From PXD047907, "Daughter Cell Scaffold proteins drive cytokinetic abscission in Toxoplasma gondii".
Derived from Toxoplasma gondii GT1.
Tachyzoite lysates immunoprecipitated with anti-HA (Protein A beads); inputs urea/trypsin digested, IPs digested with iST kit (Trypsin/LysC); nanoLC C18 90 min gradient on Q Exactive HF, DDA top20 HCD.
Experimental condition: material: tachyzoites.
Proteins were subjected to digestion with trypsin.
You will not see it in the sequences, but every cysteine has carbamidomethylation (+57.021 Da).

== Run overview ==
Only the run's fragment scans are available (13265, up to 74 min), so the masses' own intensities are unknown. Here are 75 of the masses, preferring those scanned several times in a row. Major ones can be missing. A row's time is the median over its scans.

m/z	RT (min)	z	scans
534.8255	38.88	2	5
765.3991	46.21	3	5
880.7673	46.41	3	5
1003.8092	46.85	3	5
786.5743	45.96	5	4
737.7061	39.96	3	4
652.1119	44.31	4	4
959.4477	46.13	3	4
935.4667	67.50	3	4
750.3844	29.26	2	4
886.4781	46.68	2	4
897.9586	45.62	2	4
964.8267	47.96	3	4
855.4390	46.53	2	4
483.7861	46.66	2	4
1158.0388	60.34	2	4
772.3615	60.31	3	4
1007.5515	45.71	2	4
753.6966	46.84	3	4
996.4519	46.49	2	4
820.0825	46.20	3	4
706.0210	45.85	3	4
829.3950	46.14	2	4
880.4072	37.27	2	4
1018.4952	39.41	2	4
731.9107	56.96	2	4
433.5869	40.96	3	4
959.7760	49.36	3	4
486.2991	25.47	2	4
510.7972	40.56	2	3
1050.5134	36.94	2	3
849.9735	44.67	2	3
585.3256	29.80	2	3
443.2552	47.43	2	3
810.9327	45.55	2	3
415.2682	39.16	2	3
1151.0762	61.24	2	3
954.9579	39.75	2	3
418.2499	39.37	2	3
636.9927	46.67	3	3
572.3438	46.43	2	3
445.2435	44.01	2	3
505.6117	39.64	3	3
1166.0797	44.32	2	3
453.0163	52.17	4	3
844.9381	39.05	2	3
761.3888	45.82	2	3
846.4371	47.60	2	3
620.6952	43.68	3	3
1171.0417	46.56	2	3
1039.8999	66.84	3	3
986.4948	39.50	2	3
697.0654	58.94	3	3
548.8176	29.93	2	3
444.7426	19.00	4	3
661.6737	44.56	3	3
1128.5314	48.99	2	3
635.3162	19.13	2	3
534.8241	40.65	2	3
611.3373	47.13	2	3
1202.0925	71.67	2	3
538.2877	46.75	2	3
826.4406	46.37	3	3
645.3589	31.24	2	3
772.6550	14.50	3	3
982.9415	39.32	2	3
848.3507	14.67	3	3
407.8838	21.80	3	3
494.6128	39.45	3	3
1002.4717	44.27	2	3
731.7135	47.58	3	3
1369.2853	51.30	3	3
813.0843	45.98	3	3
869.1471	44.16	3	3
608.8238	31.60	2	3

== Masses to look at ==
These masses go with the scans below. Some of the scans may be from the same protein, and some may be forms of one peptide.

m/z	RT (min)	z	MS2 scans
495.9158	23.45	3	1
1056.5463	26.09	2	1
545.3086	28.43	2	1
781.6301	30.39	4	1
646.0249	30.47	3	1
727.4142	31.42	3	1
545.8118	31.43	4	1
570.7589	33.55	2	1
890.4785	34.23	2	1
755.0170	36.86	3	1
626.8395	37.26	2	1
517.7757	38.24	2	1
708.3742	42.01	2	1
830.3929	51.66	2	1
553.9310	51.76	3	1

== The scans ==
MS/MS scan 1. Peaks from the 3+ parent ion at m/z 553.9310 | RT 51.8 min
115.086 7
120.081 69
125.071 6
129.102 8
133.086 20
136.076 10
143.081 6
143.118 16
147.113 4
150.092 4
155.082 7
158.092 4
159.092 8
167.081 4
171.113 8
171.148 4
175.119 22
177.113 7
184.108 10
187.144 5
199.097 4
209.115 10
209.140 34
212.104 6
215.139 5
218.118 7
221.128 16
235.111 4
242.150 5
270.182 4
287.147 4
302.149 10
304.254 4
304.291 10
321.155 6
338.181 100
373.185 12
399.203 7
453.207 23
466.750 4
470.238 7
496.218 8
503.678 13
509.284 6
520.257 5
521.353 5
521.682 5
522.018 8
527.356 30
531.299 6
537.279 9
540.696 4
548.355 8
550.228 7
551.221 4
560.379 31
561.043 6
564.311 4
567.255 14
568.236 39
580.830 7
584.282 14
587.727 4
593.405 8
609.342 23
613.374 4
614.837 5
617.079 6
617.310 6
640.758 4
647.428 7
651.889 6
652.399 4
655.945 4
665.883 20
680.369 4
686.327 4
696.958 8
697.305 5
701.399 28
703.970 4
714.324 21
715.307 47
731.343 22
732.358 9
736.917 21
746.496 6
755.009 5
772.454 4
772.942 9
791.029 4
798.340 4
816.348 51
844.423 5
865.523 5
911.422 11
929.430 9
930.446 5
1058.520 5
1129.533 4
Ions assigned: 120.081 -> imm. F, 136.076 -> imm. Y, 155.082 -> int(PG), 158.092 -> y1-NH3, 175.119 -> y1, 184.108 -> a2, 187.144 -> int(LT-CO), 212.104 -> b2, 215.139 -> int(LT), 302.149 -> int(PGF), 321.155 -> y2-NH3, 338.181 -> y2, 373.185 -> int(PGFA), 399.203 -> int(PPGF), 453.207 -> y3, 470.238 -> int(PPGFA), 496.218 -> b5-NH3, 520.257 -> int(PGFAF), 550.228 -> y4-H2O, 567.255 -> b6-NH3, 568.236 -> y4, 584.282 -> b6, 617.310 -> int(PPGFAF), 714.324 -> b7-NH3, 715.307 -> y5, 731.343 -> b7, 798.340 -> y6-H2O, 816.348 -> y6, 844.423 -> b8, 911.422 -> y7-H2O, 929.430 -> y7, 1129.533 -> y9-H2O
Sequence: NPPGFAFLTFDDYR (very strong)
Source protein: RNA recognition motif-containing protein (TGGT1_211420, S7VTD0)

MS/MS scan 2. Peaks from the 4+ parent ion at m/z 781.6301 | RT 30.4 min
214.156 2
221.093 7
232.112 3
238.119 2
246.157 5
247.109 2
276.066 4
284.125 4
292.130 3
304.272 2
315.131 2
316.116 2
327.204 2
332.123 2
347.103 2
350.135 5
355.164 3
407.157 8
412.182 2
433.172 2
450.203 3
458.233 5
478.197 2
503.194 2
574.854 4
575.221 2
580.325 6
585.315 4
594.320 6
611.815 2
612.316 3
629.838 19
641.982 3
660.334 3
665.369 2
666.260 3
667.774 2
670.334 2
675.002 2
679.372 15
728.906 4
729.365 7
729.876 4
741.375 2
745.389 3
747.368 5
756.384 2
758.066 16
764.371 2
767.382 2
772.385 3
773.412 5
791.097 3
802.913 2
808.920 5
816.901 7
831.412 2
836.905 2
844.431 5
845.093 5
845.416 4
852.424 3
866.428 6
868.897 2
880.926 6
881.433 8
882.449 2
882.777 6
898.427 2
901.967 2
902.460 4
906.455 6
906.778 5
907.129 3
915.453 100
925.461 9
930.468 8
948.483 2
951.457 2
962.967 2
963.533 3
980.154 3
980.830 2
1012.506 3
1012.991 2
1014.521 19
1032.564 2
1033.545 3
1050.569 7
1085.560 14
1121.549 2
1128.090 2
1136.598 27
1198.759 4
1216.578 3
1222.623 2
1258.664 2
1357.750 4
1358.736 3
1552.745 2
Ions assigned: 221.093 -> int(YG), 246.157 -> y2, 276.066 -> int(DC), 292.130 -> int(YGA), 327.204 -> int(AIAA), 332.123 -> b3-H2O, 347.103 -> int(ADC), 350.135 -> b3, 407.157 -> b4, 450.203 -> a5, 458.233 -> y9(2+), 478.197 -> b5, 575.221 -> b6-H2O, 611.815 -> y12(2+), 612.316 -> y12(2+) M+1, 660.334 -> y6, 729.365 -> y7-H2O, 747.368 -> y7, 758.066 -> y24(3+), 791.097 -> y25(3+), 836.905 -> b17(2+), 844.431 -> y26(3+), 882.777 -> y27(3+), 898.427 -> y9-NH3, 906.455 -> y28(3+), 915.453 -> y9, 925.461 -> y29(3+), 951.457 -> b20(2+), 1014.521 -> y10, 1085.560 -> y11, 1128.090 -> y24-NH3(2+), 1136.598 -> y24(2+), 1222.623 -> y12
Sequence: GEYGADCVPAGSARPAIAASHAVPASGVEEAR (strong)
Source protein: Casein kinase II subunit beta (TGGT1_272400, A0A125YJS7)

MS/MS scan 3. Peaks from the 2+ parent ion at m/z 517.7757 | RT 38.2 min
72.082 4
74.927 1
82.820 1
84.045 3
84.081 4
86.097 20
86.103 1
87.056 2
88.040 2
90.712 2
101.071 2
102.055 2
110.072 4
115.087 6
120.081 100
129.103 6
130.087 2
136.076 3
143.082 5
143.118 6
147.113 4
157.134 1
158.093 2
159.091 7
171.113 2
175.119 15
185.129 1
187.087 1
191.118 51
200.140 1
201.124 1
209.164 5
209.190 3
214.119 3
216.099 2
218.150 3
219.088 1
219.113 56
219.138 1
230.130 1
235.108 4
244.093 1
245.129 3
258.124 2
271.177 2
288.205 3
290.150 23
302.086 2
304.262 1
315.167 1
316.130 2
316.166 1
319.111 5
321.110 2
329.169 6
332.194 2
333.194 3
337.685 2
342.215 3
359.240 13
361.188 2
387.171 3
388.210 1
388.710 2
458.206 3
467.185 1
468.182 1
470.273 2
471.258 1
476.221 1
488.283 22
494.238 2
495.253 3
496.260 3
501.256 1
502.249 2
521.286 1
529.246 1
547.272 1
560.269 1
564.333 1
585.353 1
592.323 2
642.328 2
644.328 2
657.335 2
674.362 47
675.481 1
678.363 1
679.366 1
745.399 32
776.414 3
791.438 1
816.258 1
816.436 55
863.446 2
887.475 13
Ions assigned: 84.045 -> imm. E-H2O, 86.097 -> imm. L/I, 102.055 -> imm. E, 115.087 -> int(AA-CO), 120.081 -> imm. F, 143.082 -> int(AA), 157.134 -> int(AL-CO), 158.093 -> y1-NH3, 159.091 -> imm. W, 175.119 -> y1, 185.129 -> int(AL), 191.118 -> a2, 214.119 -> int(AAA), 219.113 -> b2, 230.130 -> int(AW-CO), 258.124 -> int(AW), 271.177 -> y2-NH3, 288.205 -> y2, 290.150 -> b3, 316.130 -> int(WE), 329.169 -> y5-NH3(2+), 333.194 -> a4, 337.685 -> y5(2+), 342.215 -> y3-NH3, 359.240 -> y3, 361.188 -> b4, 458.206 -> int(AAWE), 470.273 -> y4-H2O, 471.258 -> y4-NH3, 488.283 -> y4, 547.272 -> b5, 657.335 -> y5-NH3, 674.362 -> y5, 745.399 -> y6, 816.436 -> y7, 887.475 -> y8
Sequence: FAAAWEALR (very strong)
Source protein: CTP synthase (TGGT1_299210, A0A125YWQ6)

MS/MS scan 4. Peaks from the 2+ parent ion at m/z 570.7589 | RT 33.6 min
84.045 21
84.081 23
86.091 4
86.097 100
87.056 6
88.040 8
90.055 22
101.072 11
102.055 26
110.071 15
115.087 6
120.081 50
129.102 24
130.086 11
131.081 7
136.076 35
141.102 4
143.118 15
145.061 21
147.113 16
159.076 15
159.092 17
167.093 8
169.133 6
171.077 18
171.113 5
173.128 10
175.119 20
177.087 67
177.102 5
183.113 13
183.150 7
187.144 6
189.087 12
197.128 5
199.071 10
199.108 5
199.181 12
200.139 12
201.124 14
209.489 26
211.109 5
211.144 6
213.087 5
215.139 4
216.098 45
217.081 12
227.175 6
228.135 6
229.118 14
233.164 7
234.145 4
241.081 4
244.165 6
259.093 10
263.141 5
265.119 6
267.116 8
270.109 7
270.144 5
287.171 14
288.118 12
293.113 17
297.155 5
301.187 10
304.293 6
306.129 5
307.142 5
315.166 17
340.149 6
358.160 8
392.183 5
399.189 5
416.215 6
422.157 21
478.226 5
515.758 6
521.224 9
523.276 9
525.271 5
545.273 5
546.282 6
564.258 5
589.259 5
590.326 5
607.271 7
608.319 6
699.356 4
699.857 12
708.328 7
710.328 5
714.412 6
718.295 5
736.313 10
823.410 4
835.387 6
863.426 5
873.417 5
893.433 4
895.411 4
Ions assigned: 84.045 -> imm. E-H2O, 90.055 -> y1, 102.055 -> imm. E, 136.076 -> imm. Y, 145.061 -> b2, 159.076 -> y2-H2O, 177.087 -> y2, 216.098 -> b3, 228.135 -> int(GAV), 287.171 -> a4, 288.118 -> y3-H2O, 297.155 -> b4-H2O, 306.129 -> y3, 315.166 -> b4, 340.149 -> int(EEV-H2O), 358.160 -> int(EEV), 392.183 -> int(VYE), 422.157 -> int(YEE), 478.226 -> b5, 521.224 -> int(VYEE), 589.259 -> b6-H2O, 607.271 -> b6, 718.295 -> b7-H2O, 736.313 -> b7, 835.387 -> b8
Sequence: SGAVYEEVESA (very strong)
Source protein: CTP synthase (TGGT1_299210, A0A125YWQ6)

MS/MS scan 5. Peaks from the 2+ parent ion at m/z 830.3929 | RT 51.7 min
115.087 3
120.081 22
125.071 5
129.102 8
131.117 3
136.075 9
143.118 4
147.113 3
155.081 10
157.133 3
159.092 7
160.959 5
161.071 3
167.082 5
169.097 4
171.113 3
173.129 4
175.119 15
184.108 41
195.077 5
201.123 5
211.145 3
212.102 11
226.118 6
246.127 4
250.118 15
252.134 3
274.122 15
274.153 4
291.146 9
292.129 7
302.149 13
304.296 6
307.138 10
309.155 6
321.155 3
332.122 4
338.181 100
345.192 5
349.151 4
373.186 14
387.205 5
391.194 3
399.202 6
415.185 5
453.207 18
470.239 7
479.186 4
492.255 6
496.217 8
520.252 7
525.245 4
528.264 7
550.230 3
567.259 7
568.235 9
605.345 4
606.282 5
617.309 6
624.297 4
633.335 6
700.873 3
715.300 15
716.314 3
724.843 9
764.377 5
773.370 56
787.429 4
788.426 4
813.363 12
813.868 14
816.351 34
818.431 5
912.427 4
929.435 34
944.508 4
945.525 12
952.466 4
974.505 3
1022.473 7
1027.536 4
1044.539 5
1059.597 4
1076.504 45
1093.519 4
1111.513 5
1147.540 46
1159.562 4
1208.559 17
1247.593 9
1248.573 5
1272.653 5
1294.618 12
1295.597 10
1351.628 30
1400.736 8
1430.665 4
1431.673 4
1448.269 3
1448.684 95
Same neutral mass as scan 1, at another charge and at about the same time. Recurring here: that scan's b2, y1, y2, y3, y4, y5, y6 and y7.
Ions assigned: 120.081 -> imm. F, 136.075 -> imm. Y, 155.081 -> int(PG), 175.119 -> y1, 184.108 -> a2, 195.077 -> b2-NH3, 212.102 -> b2, 252.134 -> int(PPG), 291.146 -> b3-H2O, 292.129 -> b3-NH3, 302.149 -> int(PGF), 309.155 -> b3, 321.155 -> y2-NH3, 338.181 -> y2, 349.151 -> b4-NH3, 373.186 -> int(PGFA), 399.202 -> int(PPGF), 453.207 -> y3, 470.239 -> int(PPGFA), 496.217 -> b5-NH3, 520.252 -> int(PGFAF), 550.230 -> y4-H2O, 567.259 -> b6-NH3, 568.235 -> y4, 617.309 -> int(PPGFAF), 633.335 -> int(PGFAFL), 715.300 -> y5, 724.843 -> y12(2+), 773.370 -> y13(2+), 816.351 -> y6, 929.435 -> y7, 1076.504 -> y8, 1147.540 -> y9, 1294.618 -> y10, 1351.628 -> y11, 1430.665 -> y12-H2O, 1431.673 -> y12-H2O M+1, 1448.684 -> y12
Sequence: NPPGFAFLTFDDYR (very strong)
Source protein: RNA recognition motif-containing protein (TGGT1_211420, S7VTD0)

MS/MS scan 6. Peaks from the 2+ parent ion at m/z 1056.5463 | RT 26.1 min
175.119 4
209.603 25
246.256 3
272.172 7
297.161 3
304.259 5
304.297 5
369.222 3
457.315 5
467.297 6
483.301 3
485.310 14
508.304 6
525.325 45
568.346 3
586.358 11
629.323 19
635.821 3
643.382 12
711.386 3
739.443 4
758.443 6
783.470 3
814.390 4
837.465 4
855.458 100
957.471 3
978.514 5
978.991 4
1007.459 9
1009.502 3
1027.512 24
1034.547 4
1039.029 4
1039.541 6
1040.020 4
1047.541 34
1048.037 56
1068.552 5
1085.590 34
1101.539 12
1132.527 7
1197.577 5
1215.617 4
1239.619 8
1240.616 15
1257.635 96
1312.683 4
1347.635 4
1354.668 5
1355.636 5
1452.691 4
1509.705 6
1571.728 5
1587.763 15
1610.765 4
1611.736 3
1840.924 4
Ions assigned: -
Sequence: none found

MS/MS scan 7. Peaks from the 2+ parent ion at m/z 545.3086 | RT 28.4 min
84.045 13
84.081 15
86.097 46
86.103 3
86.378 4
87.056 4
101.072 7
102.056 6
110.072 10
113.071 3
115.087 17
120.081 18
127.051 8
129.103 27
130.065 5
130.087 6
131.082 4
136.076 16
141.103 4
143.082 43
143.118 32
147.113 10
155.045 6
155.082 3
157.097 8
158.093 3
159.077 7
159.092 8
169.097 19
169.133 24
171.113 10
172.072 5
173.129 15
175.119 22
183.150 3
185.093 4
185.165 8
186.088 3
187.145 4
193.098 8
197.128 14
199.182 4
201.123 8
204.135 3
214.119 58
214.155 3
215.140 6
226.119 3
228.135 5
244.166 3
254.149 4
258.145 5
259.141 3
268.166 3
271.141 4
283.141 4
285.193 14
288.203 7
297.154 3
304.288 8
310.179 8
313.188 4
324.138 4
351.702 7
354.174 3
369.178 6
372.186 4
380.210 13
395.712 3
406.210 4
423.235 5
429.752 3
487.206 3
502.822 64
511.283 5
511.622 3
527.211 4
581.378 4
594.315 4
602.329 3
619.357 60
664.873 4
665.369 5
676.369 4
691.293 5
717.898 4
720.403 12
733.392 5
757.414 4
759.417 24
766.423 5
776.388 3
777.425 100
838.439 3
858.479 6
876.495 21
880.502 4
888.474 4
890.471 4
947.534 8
Ions assigned: 115.087 -> a2, 120.081 -> imm. F, 129.103 -> int(VG-CO), 131.082 -> int(GT-CO), 143.082 -> b2, 143.118 -> int(AV-CO), 157.097 -> int(VG), 158.093 -> y1-NH3, 159.077 -> int(GT), 169.133 -> int(PV-CO), 171.113 -> int(AV), 175.119 -> y1, 197.128 -> int(PV), 214.119 -> b3, 228.135 -> int(AVG), 258.145 -> int(VGT), 259.141 -> y2-NH3, 285.193 -> a4, 310.179 -> y5(2+), 313.188 -> b4, 351.702 -> y6-H2O(2+), 380.210 -> y7-H2O(2+), 406.210 -> y3-NH3, 423.235 -> y3, 602.329 -> y5-NH3, 619.357 -> y5, 720.403 -> y6, 759.417 -> y7-H2O, 777.425 -> y7, 858.479 -> y8-H2O, 876.495 -> y8, 947.534 -> y9
Sequence: AAAVGTPVFTR (very strong)
Source protein: Casein kinase II subunit beta (TGGT1_272400, A0A125YJS7)

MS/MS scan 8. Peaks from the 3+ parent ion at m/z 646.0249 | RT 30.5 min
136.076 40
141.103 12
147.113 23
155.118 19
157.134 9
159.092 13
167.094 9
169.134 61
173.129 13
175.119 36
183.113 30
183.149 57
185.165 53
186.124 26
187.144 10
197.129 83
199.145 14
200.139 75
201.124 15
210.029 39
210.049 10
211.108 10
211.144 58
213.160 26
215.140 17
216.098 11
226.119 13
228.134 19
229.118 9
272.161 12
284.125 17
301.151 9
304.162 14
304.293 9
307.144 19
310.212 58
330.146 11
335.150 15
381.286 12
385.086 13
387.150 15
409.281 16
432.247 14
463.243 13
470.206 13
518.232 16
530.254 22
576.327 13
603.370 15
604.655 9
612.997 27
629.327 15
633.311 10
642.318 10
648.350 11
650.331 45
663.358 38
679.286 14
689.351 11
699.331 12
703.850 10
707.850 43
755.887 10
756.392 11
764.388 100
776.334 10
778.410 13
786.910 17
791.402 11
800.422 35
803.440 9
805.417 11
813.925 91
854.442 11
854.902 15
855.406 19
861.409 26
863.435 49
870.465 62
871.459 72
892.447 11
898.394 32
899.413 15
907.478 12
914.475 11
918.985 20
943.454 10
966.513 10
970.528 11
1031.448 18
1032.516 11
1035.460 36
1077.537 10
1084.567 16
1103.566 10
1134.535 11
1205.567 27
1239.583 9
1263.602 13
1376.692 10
Ions assigned: 169.134 -> a2, 175.119 -> y1, 197.129 -> b2, 310.212 -> b3, 381.286 -> a4, 409.281 -> b4, 463.243 -> y3, 576.327 -> y4, 612.997 -> y16(3+), 650.331 -> y11(2+), 663.358 -> y5, 699.331 -> y12-NH3(2+), 707.850 -> y12(2+), 755.887 -> y13-NH3(2+), 756.392 -> y13-NH3(2+) M+1, 764.388 -> y13(2+), 800.422 -> y6, 805.417 -> y14-NH3(2+), 813.925 -> y14(2+), 854.442 -> y7-NH3, 870.465 -> y15(2+), 871.459 -> y7, 918.985 -> y16(2+), 966.513 -> b9, 970.528 -> y8, 1084.567 -> y9
Sequence: VPLVLDSQNVAHSICKR (strong)
Source protein: CTP synthase (TGGT1_299210, A0A125YWQ6)

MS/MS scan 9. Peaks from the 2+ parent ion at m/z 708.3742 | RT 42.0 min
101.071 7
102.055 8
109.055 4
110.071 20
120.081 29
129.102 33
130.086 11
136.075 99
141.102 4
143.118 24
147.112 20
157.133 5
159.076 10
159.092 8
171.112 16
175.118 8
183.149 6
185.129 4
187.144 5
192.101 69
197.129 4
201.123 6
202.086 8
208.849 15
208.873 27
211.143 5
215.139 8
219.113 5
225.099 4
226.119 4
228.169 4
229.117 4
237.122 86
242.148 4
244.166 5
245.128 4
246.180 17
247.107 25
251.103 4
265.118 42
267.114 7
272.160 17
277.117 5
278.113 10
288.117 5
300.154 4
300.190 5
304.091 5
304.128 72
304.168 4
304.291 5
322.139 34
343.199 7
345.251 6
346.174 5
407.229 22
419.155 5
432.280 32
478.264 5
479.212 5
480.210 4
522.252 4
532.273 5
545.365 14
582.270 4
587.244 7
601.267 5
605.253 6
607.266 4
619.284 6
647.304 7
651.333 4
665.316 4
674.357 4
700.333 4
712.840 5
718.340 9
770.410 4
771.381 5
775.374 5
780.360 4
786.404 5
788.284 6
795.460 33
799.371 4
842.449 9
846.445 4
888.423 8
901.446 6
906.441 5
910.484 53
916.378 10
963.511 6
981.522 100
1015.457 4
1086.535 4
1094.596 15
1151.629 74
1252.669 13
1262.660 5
Ions assigned: 129.102 -> y1-H2O, 130.086 -> y1-NH3, 136.075 -> imm. Y, 143.118 -> int(GL-CO), 147.112 -> y1, 157.133 -> int(LA-CO), 159.076 -> int(TG), 171.112 -> int(GL), 185.129 -> int(LA), 201.123 -> int(LS), 228.169 -> y2-H2O, 237.122 -> a2, 242.148 -> int(GLA), 246.180 -> y2, 247.107 -> b2-H2O, 251.103 -> int(SY), 265.118 -> b2, 272.160 -> int(TGL), 300.154 -> int(LAD), 300.190 -> int(LSV), 304.128 -> b3-H2O, 322.139 -> b3, 343.199 -> int(TGLA), 345.251 -> y3, 432.280 -> y4, 479.212 -> int(DSYL), 545.365 -> y5, 795.460 -> y7, 910.484 -> y8, 963.511 -> y9-H2O, 981.522 -> y9, 1094.596 -> y10, 1151.629 -> y11, 1252.669 -> y12
Sequence: YTGLADSYLSVVK (very strong)
Source protein: CTP synthase (TGGT1_299210, A0A125YWQ6)

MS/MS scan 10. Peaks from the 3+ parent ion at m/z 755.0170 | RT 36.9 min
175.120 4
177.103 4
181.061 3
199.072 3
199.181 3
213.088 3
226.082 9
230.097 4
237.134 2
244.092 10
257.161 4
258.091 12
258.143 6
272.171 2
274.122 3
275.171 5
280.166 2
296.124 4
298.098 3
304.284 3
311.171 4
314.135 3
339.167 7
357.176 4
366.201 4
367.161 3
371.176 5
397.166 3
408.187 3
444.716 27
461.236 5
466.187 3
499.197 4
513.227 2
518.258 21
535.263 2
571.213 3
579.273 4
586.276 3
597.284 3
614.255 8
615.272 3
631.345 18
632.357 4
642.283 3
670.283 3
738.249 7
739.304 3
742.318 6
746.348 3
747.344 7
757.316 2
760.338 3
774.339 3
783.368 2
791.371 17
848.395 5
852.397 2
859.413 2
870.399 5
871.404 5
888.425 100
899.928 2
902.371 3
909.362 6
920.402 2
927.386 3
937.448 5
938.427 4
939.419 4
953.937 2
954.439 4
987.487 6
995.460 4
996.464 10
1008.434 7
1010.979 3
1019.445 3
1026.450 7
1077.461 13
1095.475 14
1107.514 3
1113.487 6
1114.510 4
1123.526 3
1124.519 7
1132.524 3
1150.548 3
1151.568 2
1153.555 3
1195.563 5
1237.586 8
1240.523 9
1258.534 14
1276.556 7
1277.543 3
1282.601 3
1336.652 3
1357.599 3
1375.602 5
Ions assigned: 226.082 -> b2-H2O, 230.097 -> int(PC-CO), 237.134 -> int(HV), 244.092 -> b2, 257.161 -> y2-H2O, 258.091 -> int(PC), 258.143 -> y2-NH3, 274.122 -> int(LC), 275.171 -> y2, 298.098 -> int(CH), 339.167 -> b3-H2O, 357.176 -> b3, 371.176 -> int(PCI), 397.166 -> int(CHV), 444.716 -> y8(2+), 461.236 -> y4, 499.197 -> b4-H2O, 518.258 -> y5, 571.213 -> int(CLCH), 631.345 -> y6, 774.339 -> y7-NH3, 791.371 -> y7, 871.404 -> y8-NH3, 888.425 -> y8, 909.362 -> b7-H2O, 927.386 -> b7, 953.937 -> y16(2+), 954.439 -> y16(2+) M+1, 987.487 -> y9, 1008.434 -> b8-H2O, 1026.450 -> b8, 1095.475 -> b9-H2O, 1113.487 -> b9, 1150.548 -> y10, 1237.586 -> y11, 1258.534 -> b10-H2O, 1276.556 -> b10, 1336.652 -> y12, 1357.599 -> b11-H2O, 1375.602 -> b11
Sequence: ENLCLCHVSYVPCIGGEQK (very strong)
Source protein: CTP synthase (TGGT1_299210, A0A125YWQ6)

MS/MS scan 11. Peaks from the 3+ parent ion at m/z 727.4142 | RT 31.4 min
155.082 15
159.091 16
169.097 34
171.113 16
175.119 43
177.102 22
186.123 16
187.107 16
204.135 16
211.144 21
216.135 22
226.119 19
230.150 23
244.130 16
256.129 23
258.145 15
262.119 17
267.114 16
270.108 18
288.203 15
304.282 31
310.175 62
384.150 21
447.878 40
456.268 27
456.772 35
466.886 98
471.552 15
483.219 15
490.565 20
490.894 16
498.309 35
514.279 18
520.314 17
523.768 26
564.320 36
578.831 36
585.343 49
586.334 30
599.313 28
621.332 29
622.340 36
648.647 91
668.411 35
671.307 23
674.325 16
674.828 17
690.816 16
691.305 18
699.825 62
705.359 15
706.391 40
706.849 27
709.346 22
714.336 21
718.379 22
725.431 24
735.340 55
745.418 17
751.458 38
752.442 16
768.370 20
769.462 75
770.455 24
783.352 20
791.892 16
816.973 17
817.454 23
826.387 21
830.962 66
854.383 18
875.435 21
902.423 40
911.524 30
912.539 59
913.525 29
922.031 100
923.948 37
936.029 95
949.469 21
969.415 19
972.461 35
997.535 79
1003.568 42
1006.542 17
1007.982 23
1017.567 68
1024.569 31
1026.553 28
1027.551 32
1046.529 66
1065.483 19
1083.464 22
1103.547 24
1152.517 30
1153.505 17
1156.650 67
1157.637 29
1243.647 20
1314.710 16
Ions assigned: 226.119 -> int(PGA), 256.129 -> int(PAS), 310.175 -> y2, 498.309 -> b4, 520.314 -> y4, 578.831 -> y11(2+), 622.340 -> y12(2+), 668.411 -> b6, 706.391 -> y14(2+), 745.418 -> y7, 751.458 -> b7-H2O, 752.442 -> b7-NH3, 769.462 -> b7, 830.962 -> b17(2+), 936.029 -> b19(2+), 1017.567 -> b20(2+), 1024.569 -> b10, 1156.650 -> y11, 1314.710 -> y13
Sequence: LRLDVATPASPASRPGAPLYK (very strong)
Source protein: CTP synthase (TGGT1_299210, A0A125YWQ6)

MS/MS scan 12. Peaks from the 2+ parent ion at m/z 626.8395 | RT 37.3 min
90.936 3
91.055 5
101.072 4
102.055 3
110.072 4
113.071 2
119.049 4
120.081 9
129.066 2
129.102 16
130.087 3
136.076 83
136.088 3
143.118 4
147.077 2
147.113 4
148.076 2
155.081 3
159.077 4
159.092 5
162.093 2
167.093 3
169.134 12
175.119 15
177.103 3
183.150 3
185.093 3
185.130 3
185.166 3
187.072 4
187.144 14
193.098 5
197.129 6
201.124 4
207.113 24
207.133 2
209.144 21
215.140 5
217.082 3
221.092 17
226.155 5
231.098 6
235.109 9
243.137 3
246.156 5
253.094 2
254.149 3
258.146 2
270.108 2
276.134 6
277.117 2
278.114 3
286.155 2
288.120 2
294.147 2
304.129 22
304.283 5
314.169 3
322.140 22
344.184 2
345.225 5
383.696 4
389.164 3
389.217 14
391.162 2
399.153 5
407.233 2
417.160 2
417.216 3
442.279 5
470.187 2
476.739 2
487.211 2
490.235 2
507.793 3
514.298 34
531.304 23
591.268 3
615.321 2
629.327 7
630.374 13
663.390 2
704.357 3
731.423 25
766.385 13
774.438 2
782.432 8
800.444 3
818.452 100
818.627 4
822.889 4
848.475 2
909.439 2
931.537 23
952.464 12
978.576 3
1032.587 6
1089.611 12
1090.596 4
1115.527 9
Ions assigned: 136.076 -> imm. Y, 159.077 -> int(GT), 159.092 -> imm. W, 175.119 -> y1, 187.144 -> int(TI-CO), 193.098 -> a2, 197.129 -> int(TI-H2O), 201.124 -> int(IS), 215.140 -> int(TI), 221.092 -> b2, 246.156 -> y2, 286.155 -> int(VW), 294.147 -> a3, 304.129 -> b3-H2O, 322.140 -> b3, 345.225 -> y3, 417.216 -> b4-H2O, 507.793 -> y9-H2O(2+), 531.304 -> y4, 630.374 -> y5, 704.357 -> b7-H2O, 731.423 -> y6, 800.444 -> y7-H2O, 818.452 -> y7, 931.537 -> y8, 1032.587 -> y9, 1089.611 -> y10
Sequence: YGTISTVWVAR (very strong)
Source protein: RNA recognition motif-containing protein (TGGT1_211420, S7VTD0)
Another precursor seems to contribute: YAGETEIYWHDPIER, 3+, precursor 626.96. Ions: 235.109 -> b2, 514.298 -> y4, 629.327 -> y5, 766.385 -> y6, 952.464 -> y7, 1115.527 -> y8

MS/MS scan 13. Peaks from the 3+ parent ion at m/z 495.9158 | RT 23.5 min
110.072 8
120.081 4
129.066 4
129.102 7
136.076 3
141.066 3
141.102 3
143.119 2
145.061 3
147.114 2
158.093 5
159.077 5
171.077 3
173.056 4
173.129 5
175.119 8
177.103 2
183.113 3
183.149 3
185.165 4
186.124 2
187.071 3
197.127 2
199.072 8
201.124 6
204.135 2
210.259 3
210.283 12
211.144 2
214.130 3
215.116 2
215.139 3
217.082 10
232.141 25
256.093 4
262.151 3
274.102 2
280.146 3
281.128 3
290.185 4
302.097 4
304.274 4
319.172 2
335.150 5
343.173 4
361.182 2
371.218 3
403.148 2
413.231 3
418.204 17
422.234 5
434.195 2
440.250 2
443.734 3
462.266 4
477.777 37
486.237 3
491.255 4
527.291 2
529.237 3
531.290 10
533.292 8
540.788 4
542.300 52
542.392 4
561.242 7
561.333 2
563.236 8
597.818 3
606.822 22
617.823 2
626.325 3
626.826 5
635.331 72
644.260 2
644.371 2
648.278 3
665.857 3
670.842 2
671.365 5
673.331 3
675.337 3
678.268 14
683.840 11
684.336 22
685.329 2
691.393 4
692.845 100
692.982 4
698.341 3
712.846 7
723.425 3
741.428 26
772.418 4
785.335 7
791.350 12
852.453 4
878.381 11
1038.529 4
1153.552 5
Ions assigned: -
Sequence: unidentified

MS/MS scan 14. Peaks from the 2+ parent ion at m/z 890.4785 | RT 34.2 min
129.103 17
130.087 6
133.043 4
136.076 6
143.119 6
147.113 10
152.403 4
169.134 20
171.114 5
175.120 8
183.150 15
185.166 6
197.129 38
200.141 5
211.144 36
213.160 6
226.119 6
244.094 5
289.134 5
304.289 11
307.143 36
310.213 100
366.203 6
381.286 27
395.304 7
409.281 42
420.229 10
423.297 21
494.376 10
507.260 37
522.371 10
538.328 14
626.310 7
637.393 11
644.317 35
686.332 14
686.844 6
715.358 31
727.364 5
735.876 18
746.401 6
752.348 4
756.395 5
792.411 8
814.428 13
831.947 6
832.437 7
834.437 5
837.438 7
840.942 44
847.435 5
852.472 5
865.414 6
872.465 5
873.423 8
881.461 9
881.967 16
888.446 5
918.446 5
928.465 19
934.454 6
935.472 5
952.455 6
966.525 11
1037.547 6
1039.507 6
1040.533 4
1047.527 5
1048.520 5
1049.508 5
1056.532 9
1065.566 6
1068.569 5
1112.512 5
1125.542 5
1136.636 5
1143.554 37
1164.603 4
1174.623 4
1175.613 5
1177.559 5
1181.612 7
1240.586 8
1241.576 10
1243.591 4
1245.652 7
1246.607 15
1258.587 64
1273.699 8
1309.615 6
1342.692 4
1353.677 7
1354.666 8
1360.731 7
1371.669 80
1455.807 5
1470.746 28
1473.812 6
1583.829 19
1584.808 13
Compared with scan 8, the neutral mass is about 156.11 Da lighter. The peaks in common include that scan's b2, b3, b4 and b9. Moved by the same mass: scan 8's y5 to 507.260 (y4 here), y6 to 644.317 (y5 here), y7 to 715.358 (y6 here), y8 to 814.428 (y7 here), y9 to 928.465 (y8 here).
Ions assigned: 129.103 -> y1-H2O, 130.087 -> y1-NH3, 133.043 -> imm. C(cam), 143.119 -> int(VA-CO), 147.113 -> y1, 169.134 -> a2, 171.114 -> int(VA), 183.150 -> int(PL-CO), 185.166 -> int(LV-CO), 197.129 -> b2, 211.144 -> int(PL), 213.160 -> int(LV), 289.134 -> y2-H2O, 307.143 -> y2, 310.213 -> b3, 381.286 -> a4, 409.281 -> b4, 420.229 -> y3, 423.297 -> int(PLVL), 507.260 -> y4, 522.371 -> b5, 538.328 -> int(PLVLD), 626.310 -> y5-H2O, 637.393 -> b6, 644.317 -> y5, 686.332 -> y12(2+), 715.358 -> y6, 727.364 -> y13-NH3(2+), 735.876 -> y13(2+), 792.411 -> y14(2+), 814.428 -> y7, 831.947 -> y15-H2O(2+), 832.437 -> y15-NH3(2+), 840.942 -> y15(2+), 852.472 -> b8, 881.461 -> prec-H2O(2+), 881.967 -> prec-NH3(2+), 928.465 -> y8, 966.525 -> b9, 1039.507 -> y9-NH3, 1056.532 -> y9, 1125.542 -> y10-H2O, 1136.636 -> b11, 1143.554 -> y10, 1240.586 -> y11-H2O, 1241.576 -> y11-NH3, 1258.587 -> y11, 1273.699 -> b12, 1342.692 -> b13-H2O, 1353.677 -> y12-H2O, 1354.666 -> y12-NH3, 1360.731 -> b13, 1371.669 -> y12, 1455.807 -> b14-H2O, 1470.746 -> y13, 1473.812 -> b14, 1583.829 -> y14
Sequence: VPLVLDSQNVAHSICK (very strong)
Source protein: CTP synthase (TGGT1_299210, A0A125YWQ6)

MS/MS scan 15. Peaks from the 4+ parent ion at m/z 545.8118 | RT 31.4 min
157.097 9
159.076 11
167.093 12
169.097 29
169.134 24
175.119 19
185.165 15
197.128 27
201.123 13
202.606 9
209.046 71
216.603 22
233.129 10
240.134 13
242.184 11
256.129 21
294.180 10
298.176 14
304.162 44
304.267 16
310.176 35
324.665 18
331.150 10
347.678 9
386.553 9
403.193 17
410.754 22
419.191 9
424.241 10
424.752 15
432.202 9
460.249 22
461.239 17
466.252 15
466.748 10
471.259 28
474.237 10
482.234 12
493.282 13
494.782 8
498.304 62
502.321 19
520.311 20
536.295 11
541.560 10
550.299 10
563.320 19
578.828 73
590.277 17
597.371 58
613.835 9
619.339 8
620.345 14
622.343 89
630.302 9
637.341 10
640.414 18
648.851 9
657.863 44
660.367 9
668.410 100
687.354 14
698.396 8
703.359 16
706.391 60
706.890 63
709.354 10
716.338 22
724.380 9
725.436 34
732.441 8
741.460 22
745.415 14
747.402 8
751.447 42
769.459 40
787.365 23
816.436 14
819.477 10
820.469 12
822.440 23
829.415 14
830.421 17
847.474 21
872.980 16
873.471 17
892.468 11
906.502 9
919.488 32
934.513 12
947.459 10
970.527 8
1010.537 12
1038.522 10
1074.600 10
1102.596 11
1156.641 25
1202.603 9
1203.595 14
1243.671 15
The same neutral mass as scan 11, at another charge and at about the same time. Recurring here: scan 11's b7, y2, y4, y7, y11, y11(2+), y12(2+) and y14(2+).
Ions assigned: 256.129 -> int(PAS), 310.176 -> y2, 424.752 -> b8-H2O(2+), 471.259 -> y14(3+), 494.782 -> y9(2+), 498.304 -> b4, 520.311 -> y4, 541.560 -> prec-NH3(4+), 578.828 -> y11(2+), 597.371 -> b5, 613.835 -> y12-NH3(2+), 622.343 -> y12(2+), 640.414 -> a6, 648.851 -> y13-H2O(2+), 657.863 -> y13(2+), 668.410 -> b6, 706.391 -> y14(2+), 706.890 -> y14(2+) M+1, 741.460 -> a7, 745.415 -> y7, 751.447 -> b7-H2O, 769.459 -> b7, 822.440 -> b17-NH3(2+), 1156.641 -> y11, 1243.671 -> y12
Sequence: LRLDVATPASPASRPGAPLYK (very strong)
Source protein: CTP synthase (TGGT1_299210, A0A125YWQ6)

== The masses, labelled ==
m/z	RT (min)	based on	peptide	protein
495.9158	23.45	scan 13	not assigned	-
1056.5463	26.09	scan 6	not assigned	-
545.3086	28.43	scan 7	AAAVGTPVFTR	Casein kinase II subunit beta (A0A125YJS7)
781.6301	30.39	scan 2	GEYGADCVPAGSARPAIAASHAVPASGVEEAR	Casein kinase II subunit beta (A0A125YJS7)
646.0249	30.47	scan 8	VPLVLDSQNVAHSICKR	CTP synthase (A0A125YWQ6)
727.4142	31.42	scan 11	LRLDVATPASPASRPGAPLYK	CTP synthase (A0A125YWQ6)
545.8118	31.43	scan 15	LRLDVATPASPASRPGAPLYK	CTP synthase (A0A125YWQ6)
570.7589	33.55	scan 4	SGAVYEEVESA	CTP synthase (A0A125YWQ6)
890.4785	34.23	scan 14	VPLVLDSQNVAHSICK	CTP synthase (A0A125YWQ6)
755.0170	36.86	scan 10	ENLCLCHVSYVPCIGGEQK	CTP synthase (A0A125YWQ6)
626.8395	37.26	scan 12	YGTISTVWVAR	RNA recognition motif-containing protein (S7VTD0)
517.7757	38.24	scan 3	FAAAWEALR	CTP synthase (A0A125YWQ6)
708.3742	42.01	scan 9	YTGLADSYLSVVK	CTP synthase (A0A125YWQ6)
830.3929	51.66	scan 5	NPPGFAFLTFDDYR	RNA recognition motif-containing protein (S7VTD0)
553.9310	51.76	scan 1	NPPGFAFLTFDDYR	RNA recognition motif-containing protein (S7VTD0)

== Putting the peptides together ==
- Scans 1, 5 and 12: 2 peptides of RNA recognition motif-containing protein (TGGT1_211420, S7VTD0). These scans cover residues 35-59 of its 189 residues.
- Scans 2 and 7: 2 peptides of Casein kinase II subunit beta (TGGT1_272400, A0A125YJS7). These scans cover residues 60-70 and 284-315 of its 361 residues.
- Scans 3, 4, 8, 9, 10, 11, 14 and 15: 7 peptides of CTP synthase (TGGT1_299210, A0A125YWQ6). These scans cover residues 229-247, 307-344, 374-386, 429-437 and 642-652 of its 652 residues.